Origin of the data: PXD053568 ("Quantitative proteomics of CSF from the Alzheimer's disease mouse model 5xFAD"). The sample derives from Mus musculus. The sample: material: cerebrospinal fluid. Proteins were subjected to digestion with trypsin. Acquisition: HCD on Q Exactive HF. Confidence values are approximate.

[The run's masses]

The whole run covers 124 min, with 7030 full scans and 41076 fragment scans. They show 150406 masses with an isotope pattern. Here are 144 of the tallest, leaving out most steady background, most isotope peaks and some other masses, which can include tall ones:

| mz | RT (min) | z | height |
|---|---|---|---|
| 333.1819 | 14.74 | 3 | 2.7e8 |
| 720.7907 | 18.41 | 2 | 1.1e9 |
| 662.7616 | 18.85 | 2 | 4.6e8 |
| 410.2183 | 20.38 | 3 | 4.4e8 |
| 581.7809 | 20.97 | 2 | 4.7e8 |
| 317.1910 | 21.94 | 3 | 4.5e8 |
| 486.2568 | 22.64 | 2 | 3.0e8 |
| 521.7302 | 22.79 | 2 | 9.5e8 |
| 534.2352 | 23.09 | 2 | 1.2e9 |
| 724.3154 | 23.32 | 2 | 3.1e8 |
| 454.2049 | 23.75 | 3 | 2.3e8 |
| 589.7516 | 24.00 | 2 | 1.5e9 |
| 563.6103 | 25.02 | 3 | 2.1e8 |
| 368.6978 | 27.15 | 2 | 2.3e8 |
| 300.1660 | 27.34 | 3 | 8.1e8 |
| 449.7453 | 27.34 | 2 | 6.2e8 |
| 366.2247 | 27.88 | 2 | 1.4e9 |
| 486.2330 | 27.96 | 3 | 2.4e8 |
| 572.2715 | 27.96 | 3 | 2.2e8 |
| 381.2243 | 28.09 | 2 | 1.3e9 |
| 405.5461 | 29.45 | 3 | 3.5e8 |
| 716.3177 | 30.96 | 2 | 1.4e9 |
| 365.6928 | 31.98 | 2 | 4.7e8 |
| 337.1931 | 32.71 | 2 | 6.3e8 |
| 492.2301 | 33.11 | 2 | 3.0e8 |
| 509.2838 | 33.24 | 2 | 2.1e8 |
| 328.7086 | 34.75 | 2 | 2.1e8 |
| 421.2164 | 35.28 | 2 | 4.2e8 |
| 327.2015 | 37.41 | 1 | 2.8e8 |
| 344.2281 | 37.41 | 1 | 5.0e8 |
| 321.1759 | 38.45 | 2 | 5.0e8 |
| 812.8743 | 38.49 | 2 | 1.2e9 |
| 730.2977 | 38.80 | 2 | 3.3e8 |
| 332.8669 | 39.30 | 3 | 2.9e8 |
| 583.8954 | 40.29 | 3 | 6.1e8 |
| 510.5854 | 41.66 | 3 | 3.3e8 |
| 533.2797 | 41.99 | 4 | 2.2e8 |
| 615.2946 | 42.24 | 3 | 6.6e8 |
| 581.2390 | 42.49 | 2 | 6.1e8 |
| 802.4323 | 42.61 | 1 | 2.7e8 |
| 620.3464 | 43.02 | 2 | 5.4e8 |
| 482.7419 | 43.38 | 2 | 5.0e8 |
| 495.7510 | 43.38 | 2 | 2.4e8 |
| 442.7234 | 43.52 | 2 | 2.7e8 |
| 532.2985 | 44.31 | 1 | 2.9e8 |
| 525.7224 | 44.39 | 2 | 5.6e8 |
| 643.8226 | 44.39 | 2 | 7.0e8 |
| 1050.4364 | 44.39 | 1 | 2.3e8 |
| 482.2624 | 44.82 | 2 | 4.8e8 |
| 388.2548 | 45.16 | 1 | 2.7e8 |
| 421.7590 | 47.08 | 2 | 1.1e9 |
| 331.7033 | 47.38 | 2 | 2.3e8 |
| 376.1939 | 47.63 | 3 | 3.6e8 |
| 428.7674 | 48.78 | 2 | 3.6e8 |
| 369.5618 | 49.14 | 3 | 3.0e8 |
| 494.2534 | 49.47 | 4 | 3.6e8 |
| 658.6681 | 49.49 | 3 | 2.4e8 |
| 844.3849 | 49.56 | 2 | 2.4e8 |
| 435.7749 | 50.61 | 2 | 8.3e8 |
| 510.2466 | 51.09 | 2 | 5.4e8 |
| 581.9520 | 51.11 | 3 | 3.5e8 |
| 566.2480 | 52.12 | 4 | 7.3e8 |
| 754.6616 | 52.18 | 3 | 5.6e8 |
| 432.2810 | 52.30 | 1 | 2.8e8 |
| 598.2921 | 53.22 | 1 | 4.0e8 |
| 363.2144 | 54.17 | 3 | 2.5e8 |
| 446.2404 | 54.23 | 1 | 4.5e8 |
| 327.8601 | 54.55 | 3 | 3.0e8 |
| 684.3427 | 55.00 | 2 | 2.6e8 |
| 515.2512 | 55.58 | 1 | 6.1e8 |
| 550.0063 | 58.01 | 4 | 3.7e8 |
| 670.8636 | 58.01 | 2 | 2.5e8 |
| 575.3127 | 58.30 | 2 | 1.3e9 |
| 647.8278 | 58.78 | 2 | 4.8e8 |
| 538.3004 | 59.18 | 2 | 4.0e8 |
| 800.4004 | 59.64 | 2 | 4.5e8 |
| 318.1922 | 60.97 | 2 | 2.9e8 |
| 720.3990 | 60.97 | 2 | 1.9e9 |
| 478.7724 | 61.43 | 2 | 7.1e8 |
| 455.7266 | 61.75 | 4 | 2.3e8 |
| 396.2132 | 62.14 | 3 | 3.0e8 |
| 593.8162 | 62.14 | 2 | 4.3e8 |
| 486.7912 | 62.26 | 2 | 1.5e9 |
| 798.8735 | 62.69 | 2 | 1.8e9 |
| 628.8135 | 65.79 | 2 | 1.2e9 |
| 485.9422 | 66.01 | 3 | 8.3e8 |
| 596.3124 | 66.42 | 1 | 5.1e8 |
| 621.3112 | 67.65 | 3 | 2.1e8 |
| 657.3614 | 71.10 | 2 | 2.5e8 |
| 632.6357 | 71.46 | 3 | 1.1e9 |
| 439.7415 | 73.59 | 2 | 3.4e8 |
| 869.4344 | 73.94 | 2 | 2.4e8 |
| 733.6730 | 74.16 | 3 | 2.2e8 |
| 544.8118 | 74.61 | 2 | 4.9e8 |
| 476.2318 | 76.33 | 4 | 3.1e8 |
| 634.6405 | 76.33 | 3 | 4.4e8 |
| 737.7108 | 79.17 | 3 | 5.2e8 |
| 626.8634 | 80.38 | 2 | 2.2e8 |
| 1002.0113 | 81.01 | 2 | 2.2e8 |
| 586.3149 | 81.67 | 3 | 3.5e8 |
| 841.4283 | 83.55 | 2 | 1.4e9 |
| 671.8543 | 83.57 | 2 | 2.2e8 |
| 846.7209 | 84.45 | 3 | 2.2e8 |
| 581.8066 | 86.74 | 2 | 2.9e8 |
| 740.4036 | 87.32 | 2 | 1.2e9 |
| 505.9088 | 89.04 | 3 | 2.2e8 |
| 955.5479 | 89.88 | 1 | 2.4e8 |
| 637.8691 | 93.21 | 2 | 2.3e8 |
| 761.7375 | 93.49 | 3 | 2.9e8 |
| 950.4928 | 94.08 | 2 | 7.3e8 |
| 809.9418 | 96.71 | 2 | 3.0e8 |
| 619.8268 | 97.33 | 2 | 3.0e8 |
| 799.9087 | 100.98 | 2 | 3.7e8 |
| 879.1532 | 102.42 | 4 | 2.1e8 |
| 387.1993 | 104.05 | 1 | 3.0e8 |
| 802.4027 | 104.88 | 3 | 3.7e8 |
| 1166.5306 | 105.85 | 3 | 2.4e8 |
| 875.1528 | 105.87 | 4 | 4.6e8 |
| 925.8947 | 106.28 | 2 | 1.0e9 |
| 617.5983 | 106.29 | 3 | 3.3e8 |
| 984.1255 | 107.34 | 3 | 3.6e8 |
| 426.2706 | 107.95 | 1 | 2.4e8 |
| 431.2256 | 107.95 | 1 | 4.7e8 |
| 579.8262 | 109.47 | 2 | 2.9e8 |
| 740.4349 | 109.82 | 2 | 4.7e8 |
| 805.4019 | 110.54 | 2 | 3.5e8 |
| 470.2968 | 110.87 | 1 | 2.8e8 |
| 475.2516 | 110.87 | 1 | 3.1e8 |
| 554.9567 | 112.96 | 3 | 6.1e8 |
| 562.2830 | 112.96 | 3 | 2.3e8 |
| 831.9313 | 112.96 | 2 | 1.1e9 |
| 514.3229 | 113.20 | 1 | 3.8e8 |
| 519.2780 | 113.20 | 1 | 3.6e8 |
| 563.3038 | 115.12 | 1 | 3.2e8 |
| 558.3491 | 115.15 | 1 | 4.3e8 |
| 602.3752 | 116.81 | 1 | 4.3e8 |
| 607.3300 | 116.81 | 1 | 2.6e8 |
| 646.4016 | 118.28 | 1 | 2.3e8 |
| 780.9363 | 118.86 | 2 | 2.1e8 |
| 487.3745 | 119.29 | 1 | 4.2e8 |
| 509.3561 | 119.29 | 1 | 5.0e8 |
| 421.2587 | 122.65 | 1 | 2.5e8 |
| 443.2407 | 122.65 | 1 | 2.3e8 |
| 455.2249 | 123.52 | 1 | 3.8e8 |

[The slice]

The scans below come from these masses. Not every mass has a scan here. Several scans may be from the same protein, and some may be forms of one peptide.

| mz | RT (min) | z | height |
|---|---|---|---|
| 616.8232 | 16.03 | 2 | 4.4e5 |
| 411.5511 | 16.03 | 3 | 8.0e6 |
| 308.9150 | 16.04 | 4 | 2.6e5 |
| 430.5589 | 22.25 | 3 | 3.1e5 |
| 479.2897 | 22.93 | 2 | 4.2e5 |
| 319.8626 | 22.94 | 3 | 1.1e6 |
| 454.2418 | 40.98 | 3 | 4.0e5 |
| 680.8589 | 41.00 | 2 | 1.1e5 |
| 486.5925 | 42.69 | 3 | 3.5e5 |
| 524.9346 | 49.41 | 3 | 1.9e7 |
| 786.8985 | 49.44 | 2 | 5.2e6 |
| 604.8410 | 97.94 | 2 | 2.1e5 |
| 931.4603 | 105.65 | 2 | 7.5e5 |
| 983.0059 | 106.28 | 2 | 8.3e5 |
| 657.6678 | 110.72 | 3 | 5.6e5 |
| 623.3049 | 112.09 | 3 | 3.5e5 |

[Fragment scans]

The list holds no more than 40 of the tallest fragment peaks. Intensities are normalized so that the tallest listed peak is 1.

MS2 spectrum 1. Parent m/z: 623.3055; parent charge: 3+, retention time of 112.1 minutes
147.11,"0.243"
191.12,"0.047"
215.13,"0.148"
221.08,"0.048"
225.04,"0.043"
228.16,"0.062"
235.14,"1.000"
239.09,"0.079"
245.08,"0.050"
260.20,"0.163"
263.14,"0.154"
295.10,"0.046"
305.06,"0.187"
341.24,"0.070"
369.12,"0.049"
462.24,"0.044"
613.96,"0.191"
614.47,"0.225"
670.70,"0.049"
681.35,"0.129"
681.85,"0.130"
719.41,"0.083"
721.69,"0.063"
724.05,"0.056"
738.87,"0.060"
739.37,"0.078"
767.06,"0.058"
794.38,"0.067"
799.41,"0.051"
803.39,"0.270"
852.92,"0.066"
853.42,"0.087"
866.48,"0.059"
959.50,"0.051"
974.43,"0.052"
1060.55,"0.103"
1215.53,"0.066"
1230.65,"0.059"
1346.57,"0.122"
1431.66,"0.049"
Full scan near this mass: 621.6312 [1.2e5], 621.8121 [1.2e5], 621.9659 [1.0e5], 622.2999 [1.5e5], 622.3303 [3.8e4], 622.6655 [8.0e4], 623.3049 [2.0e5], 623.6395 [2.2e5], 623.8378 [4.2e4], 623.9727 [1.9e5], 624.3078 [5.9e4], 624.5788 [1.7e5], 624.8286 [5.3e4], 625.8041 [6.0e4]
Possible peptides: unassigned

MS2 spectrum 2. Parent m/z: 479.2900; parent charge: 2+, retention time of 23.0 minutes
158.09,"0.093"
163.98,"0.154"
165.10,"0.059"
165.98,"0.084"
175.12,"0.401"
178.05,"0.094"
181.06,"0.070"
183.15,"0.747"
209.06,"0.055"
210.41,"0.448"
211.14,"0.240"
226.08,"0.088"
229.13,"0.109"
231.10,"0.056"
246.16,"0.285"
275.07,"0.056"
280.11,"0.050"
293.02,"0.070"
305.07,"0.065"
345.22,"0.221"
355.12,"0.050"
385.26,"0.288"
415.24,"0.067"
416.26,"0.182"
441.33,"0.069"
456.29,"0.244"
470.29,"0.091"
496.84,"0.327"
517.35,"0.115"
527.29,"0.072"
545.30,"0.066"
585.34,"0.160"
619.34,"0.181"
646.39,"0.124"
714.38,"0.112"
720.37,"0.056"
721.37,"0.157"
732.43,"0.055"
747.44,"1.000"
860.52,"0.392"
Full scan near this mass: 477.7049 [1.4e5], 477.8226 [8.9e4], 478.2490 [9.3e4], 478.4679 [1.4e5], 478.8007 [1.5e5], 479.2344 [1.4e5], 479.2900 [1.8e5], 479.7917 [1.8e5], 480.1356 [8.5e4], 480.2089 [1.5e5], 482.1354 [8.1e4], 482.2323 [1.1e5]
Possible peptides:
1. PLTETIRK (confidence 98%)
Assigned peaks:
  747.44 y6
  183.15 a2
  860.52 y7
  211.14 b2
  646.39 y5
  517.35 y4
  470.29 parent-H2O²⁺

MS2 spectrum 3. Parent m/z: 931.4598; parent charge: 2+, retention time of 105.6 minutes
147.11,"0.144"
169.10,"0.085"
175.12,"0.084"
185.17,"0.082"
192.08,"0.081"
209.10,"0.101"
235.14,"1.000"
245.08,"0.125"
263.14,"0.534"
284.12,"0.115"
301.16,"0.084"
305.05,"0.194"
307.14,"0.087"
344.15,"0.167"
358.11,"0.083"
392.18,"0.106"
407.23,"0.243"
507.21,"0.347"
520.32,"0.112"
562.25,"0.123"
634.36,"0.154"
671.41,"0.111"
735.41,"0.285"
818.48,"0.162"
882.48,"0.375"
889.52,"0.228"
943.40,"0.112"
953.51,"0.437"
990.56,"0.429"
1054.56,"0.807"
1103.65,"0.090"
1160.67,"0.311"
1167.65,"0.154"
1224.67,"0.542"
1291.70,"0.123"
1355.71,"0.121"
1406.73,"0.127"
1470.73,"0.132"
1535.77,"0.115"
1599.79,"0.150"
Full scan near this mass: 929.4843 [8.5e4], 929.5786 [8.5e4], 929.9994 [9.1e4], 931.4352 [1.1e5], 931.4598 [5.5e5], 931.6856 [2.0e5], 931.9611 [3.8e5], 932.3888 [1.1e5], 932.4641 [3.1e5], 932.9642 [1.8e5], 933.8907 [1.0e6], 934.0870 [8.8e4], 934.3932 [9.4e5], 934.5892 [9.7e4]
Possible peptides:
1. YVEDMGLTAFTNLM(ox)IK (confidence 99%)
Assigned peaks:
  235.14 a2
  1054.56 y9
  1224.67 y11
  263.14 b2
  953.51 y8
  990.56 y9-CH4SO
  882.48 y7
  507.21 b4
  1160.67 y11-CH4SO
  735.41 y6
  407.23 y3
  889.52 y8-CH4SO
  344.15 int VED
  818.48 y7-CH4SO
  1167.65 y10
  634.36 y5
  1599.79 y14
  147.11 y1
  1470.73 y13
  1406.73 y13-CH4SO
  245.08 int ED
  1355.71 y12
  1535.77 y14-CH4SO
  520.32 y4
  671.41 y6-CH4SO
  392.18 b3
  1103.65 y10-CH4SO

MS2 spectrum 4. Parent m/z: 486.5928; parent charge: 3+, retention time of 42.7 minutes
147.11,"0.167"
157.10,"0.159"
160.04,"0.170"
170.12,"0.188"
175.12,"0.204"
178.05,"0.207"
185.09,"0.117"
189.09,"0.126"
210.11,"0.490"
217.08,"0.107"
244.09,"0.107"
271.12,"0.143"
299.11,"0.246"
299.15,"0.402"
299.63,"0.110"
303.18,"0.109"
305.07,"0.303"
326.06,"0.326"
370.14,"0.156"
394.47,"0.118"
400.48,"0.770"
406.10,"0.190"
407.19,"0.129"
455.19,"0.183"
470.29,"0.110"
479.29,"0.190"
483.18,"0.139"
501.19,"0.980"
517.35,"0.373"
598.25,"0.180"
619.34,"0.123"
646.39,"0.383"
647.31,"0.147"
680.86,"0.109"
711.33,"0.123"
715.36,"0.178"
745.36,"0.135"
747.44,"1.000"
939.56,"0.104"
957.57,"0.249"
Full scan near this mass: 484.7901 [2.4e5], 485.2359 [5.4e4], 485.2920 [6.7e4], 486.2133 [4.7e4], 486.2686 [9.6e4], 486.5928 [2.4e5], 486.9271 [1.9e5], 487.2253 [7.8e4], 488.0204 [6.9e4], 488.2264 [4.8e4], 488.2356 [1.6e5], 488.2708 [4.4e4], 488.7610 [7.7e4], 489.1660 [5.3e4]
Against scan 2, the neutral mass is about 500.19 Da heavier. Recurring here: that scan's y4, y5 and y6. Shifted by that mass: that scan's b2 to 711.33 (b7 here).
Possible peptides:
1. PSSNDPLTETIRK (confidence 99%)
Assigned peaks:
  747.44 y6
  501.19 b5
  646.39 y5
  517.35 y4
  957.57 y8
  479.29 y8²⁺
  598.25 b6
  147.11 y1
  157.10 a2
  483.18 b5-H2O
  711.33 b7
  185.09 b2
  470.29 y8-H2O²⁺
  680.86 y12²⁺
  939.56 y8-H2O

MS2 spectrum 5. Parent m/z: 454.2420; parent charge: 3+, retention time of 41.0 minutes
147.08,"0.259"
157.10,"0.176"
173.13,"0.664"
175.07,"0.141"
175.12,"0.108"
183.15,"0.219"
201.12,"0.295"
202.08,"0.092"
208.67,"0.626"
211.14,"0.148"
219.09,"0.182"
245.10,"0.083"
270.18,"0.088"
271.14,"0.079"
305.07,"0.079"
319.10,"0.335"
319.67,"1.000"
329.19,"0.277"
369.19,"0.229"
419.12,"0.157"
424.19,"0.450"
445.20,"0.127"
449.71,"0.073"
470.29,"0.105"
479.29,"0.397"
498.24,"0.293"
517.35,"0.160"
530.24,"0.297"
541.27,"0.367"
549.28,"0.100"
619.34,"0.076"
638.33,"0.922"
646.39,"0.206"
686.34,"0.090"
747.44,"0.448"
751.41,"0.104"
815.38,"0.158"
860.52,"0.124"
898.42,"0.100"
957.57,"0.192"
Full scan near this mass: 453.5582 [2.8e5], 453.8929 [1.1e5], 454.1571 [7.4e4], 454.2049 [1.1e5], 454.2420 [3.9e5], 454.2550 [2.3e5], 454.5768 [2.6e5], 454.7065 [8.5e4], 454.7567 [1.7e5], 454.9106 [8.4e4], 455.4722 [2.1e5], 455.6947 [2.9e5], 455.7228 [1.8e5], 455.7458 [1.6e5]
Against scan 4, the neutral mass is about 97.05 Da lighter. Recurring here: that scan's y4, y5, y6, y8 and y8²⁺.
Possible peptides:
1. SSNDPLTETIRK (confidence 99%)
Assigned peaks:
  747.44 y6
  479.29 y8²⁺
  147.08 a2
  646.39 y5
  957.57 y8
  517.35 y4
  175.07 b2
  860.52 y7
  470.29 y8-H2O²⁺

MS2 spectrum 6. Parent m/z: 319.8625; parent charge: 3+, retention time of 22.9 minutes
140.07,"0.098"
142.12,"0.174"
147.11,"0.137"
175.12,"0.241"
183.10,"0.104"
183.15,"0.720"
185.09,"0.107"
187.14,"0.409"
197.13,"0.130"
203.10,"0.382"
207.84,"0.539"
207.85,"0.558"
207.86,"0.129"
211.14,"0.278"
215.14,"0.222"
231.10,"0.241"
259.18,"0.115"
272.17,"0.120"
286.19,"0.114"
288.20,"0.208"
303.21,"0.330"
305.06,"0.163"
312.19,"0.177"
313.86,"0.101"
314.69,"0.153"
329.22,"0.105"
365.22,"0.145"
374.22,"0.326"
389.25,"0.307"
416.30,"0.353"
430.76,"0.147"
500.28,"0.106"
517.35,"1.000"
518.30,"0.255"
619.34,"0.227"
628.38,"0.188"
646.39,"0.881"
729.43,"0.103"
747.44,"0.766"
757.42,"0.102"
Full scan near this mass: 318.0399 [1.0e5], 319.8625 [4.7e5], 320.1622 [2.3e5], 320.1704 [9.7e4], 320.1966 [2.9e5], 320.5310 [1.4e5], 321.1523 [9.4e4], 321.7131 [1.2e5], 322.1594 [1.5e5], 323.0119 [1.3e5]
The same neutral mass as scan 2, at another charge and at about the same time. Recurring here: that scan's b2, y4, y5 and y6.
Possible peptides:
1. PLTETIRK (confidence 99%)
Assigned peaks:
  517.35 y4
  646.39 y5
  747.44 y6
  183.15 a2
  187.14 int LT-CO
  203.10 int TE-CO
  416.30 y3
  303.21 y2
  374.22 y6²⁺
  211.14 b2
  231.10 int TE
  215.14 int LT
  628.38 y5-H2O
  312.19 b3
  314.69 y5-H2O²⁺
  430.76 y7²⁺
  365.22 y6-H2O²⁺
  147.11 y1
  197.13 int LT-H2O
  259.18 y4²⁺
  286.19 y2-NH3
  500.28 int ETIR
  729.43 y6-H2O
  313.86 parent-H2O³⁺

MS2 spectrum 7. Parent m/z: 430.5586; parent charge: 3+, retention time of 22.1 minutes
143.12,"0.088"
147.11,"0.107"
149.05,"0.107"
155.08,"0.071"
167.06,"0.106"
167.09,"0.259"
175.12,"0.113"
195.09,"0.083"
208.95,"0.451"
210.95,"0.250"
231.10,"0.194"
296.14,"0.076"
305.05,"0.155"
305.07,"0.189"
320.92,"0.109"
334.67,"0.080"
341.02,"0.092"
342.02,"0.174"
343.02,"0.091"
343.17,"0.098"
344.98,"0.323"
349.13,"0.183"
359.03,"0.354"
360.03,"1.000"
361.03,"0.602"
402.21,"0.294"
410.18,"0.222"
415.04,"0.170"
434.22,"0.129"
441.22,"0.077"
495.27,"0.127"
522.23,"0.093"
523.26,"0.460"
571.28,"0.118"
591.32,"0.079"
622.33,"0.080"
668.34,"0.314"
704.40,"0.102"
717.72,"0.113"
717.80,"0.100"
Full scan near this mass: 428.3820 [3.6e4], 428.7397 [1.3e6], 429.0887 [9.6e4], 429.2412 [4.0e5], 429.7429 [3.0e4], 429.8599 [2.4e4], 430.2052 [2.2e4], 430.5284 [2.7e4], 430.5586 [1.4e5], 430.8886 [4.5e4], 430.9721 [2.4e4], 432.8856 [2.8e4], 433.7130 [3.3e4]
Possible peptides:
1. H(cam)TNLVPHGTEK (confidence 70%)
2. (cam)-HTNLVPHGTEK (confidence 15%)
Same sequence; the site is what is uncertain.
Assigned peaks (first sequence):
  523.26 b4
  668.34 y6
  167.09 a1
  410.18 b3
  434.22 y4
  495.27 a4
  571.28 y5
  147.11 y1
  522.23 int PHGTE
  334.67 y6²⁺
  622.33 b5
  296.14 b2

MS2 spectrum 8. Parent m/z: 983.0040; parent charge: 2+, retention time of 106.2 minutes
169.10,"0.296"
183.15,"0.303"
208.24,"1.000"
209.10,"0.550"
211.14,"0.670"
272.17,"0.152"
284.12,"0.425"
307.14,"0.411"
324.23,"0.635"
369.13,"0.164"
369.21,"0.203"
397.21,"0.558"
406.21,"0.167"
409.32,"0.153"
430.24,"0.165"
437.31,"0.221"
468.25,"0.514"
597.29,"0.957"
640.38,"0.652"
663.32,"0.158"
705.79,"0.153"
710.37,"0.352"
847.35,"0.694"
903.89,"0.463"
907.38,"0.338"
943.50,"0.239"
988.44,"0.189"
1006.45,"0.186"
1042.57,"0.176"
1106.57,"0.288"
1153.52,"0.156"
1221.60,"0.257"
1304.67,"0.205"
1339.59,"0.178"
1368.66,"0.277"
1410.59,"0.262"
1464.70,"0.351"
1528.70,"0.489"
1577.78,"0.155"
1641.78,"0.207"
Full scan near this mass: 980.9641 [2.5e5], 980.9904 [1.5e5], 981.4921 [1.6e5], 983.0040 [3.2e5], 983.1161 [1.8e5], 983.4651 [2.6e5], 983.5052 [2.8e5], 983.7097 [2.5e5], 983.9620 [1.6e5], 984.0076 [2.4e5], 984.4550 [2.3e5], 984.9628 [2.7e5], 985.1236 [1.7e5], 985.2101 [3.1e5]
Possible peptides:
1. LPIIC(cam)FDYGM(ox)VPISAPR (confidence 99%)
Assigned peaks:
  211.14 b2
  640.38 y6
  324.23 b3
  1528.70 y13
  1464.70 y13-CH4SO
  183.15 a2
  1106.57 y10
  1368.66 y12
  1221.60 y11
  943.50 y9
  437.31 b4
  1641.78 y14
  1304.67 y12-CH4SO
  369.21 int PISA
  1042.57 y10-CH4SO
  430.24 y4
  1577.78 y14-CH4SO
  409.32 a4
  272.17 y2

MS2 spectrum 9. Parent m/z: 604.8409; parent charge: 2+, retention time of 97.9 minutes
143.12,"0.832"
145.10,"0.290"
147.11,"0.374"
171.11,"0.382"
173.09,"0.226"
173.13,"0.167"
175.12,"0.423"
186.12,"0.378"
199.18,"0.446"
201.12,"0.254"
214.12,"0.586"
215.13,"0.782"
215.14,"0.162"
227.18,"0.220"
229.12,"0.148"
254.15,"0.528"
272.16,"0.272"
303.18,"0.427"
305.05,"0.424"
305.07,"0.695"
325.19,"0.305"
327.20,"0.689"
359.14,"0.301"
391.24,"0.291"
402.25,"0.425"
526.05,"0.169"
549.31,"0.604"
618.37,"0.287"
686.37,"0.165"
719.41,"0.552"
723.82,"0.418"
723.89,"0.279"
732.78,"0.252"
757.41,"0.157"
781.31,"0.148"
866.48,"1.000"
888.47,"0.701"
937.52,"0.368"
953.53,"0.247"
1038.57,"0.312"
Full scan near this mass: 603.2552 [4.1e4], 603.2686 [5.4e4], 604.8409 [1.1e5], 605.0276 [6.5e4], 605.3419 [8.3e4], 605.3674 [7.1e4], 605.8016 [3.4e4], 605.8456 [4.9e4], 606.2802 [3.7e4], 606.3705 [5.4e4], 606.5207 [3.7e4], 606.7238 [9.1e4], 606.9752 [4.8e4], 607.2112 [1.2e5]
Possible peptides:
1. GLTAFTNLMIK (confidence 99%)
Assigned peaks:
  866.48 y7
  143.12 a2
  719.41 y6
  254.15 b3-H2O
  171.11 b2
  147.11 y1
  937.52 y8
  1038.57 y9
  325.19 b4-H2O
  391.24 y3
  618.37 y5
  272.16 b3

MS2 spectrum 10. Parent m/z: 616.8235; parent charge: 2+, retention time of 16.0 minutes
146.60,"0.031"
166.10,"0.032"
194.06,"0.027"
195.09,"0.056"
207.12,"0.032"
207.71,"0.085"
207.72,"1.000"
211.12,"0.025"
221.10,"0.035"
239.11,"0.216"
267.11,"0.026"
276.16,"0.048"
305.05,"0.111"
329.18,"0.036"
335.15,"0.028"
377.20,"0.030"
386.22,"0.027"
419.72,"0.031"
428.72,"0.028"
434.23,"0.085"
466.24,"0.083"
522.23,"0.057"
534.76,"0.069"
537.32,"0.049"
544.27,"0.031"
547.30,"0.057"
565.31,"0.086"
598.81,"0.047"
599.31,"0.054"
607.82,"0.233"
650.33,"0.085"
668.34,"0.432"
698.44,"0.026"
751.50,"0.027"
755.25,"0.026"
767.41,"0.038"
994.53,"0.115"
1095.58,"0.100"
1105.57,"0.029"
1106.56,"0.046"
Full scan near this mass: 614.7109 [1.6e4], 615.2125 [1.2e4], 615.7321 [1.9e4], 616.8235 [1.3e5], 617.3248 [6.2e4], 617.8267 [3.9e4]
Possible peptides:
1. HTNLVPHGTEK (confidence 99%)
Assigned peaks:
  668.34 y6
  607.82 parent-H2O²⁺
  239.11 b2
  994.53 y9
  1095.58 y10
  565.31 b5
  650.33 y6-H2O
  434.23 y4
  466.24 b4
  534.76 b10-H2O²⁺
  547.30 b5-H2O
  522.23 int PHGTE
  195.09 int HG
  537.32 a5
  276.16 y2
  767.41 y7
  329.18 int TNL
  221.10 b2-H2O
  419.72 b8-H2O²⁺
  377.20 y3
  428.72 b8²⁺
  335.15 b3-H2O
  211.12 a2

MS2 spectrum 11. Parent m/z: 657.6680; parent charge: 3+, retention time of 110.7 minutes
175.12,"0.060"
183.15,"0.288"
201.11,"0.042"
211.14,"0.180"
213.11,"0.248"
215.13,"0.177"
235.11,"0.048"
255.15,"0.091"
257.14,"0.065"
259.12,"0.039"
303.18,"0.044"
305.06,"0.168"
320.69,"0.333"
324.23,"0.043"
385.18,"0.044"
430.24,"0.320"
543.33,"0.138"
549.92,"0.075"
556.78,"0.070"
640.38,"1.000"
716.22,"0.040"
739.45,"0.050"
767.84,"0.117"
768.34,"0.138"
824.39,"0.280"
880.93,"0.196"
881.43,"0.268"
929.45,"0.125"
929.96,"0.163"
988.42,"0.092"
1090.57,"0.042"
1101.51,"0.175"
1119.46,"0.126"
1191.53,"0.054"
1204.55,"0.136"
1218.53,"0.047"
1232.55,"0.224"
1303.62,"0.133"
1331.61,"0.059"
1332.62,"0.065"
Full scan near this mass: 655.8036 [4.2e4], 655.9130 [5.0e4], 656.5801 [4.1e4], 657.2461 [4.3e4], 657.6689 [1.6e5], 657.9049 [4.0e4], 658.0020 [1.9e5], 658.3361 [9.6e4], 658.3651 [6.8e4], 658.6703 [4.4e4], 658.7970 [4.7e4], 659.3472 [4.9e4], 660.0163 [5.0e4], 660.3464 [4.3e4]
Relative to scan 8, the neutral mass is about 5.99 Da heavier. Shared peaks include scan 8's b2, b3, y4 and y6.
Possible peptides:
1. LPIIC(cam)FDYGMVPISAPR with a sodium ion in place of a proton (+21.982 Da) (unlocalised) (confidence 90%)
Assigned peaks:
  640.38 y6
  320.69 y6²⁺
  430.24 y4
  183.15 a2
  824.39 y14²⁺
  881.43 b7
  1232.55 b10
  880.93 y15²⁺
  211.14 b2
  1101.51 b9
  929.96 y16²⁺ 13C
  768.34 int PIIC(cam)FD(na)
  543.33 y5
  1204.55 a10
  1303.62 a11
  929.45 y16²⁺
  767.84 y13²⁺
  255.15 y2-NH3
  1332.62 b11 13C
  175.12 y1
  1331.61 b11
  739.45 y7
  324.23 b3
  1090.57 y10

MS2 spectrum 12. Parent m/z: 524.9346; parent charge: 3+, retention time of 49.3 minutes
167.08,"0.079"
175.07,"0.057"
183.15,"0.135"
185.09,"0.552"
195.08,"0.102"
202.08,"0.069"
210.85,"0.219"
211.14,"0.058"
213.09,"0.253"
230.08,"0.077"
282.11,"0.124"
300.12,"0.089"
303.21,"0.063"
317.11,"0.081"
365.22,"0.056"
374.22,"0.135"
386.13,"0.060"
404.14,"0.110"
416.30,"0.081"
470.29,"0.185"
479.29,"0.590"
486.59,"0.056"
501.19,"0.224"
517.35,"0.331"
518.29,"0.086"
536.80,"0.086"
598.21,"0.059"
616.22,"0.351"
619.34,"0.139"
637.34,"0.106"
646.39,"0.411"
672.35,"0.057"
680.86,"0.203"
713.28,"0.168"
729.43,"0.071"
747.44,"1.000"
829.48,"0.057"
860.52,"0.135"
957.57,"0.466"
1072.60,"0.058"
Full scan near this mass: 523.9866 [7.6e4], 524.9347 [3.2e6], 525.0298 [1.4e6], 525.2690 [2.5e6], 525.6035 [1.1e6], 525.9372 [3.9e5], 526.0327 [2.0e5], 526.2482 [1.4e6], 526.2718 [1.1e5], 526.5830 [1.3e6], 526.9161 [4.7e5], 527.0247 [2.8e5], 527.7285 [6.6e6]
Against scan 4, this peptide measures about 115.03 Da heavier. Recurring here: scan 4's y4, y5, y6, y8, y8²⁺ and y12²⁺. Moved by the same mass: that scan's b2 to 300.12 (b3 here), b5 to 616.22 (b6 here), b6 to 713.28 (b7 here).
Possible peptides:
1. DPSSNDPLTETIRK (confidence 98%)
Assigned peaks:
  747.44 y6
  479.29 y8²⁺
  185.09 a2
  957.57 y8
  646.39 y5
  616.22 b6
  517.35 y4
  213.09 b2
  501.19 b5
  680.86 y12²⁺
  470.29 y8-H2O²⁺
  713.28 b7
  183.15 int PL-CO
  374.22 y6²⁺
  860.52 y7
  282.11 b3-H2O
  404.14 int SSND
  637.34 y11²⁺
  195.08 b2-H2O
  300.12 b3
  536.80 y9²⁺
  416.30 y3
  317.11 int SND
  230.08 int ND
  729.43 y6-H2O
  202.08 int SN
  303.21 y2
  598.21 b6-H2O
  1072.60 y9
  211.14 int PL
  175.07 int SS
  365.22 y6-H2O²⁺
  486.59 y13³⁺

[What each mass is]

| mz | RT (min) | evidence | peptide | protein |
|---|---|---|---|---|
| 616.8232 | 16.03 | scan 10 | HTNLVPHGTEK | Mug1 |
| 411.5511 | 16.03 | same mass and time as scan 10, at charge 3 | HTNLVPHGTEK | Mug1 |
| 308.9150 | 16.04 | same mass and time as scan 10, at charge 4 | HTNLVPHGTEK | Mug1 |
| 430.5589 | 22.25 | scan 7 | H(cam)TNLVPHGTEK (site uncertain) | Mug1 |
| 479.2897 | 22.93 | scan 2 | PLTETIRK | Mug1 |
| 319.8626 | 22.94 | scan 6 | PLTETIRK | Mug1 |
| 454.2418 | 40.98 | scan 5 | SSNDPLTETIRK | Mug1 |
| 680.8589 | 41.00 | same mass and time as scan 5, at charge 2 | SSNDPLTETIRK | Mug1 |
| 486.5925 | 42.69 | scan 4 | PSSNDPLTETIRK | Mug1 |
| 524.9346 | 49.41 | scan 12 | DPSSNDPLTETIRK | Mug1 |
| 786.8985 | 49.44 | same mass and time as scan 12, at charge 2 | DPSSNDPLTETIRK | Mug1 |
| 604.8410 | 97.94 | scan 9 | GLTAFTNLMIK | Mug1 |
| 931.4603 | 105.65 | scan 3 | YVEDMGLTAFTNLM(ox)IK | Mug1 |
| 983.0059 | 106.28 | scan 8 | LPIIC(cam)FDYGM(ox)VPISAPR | Mug1 |
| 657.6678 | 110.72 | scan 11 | LPIIC(cam)FDYGMVPISAPR and a sodium ion in place of a proton (+21.982 Da), position not fixed by the fragments | Mug1 |
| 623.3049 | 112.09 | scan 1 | unknown | - |

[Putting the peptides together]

- Scans 2, 3, 4, 5, 6, 7, 8, 9, 10, 11 and 12: 8 peptides of Murinoglobulin-1 (Mug1, P28665). These scans cover residues 645-655, 660-692 and 722-735 of its 1476 residues.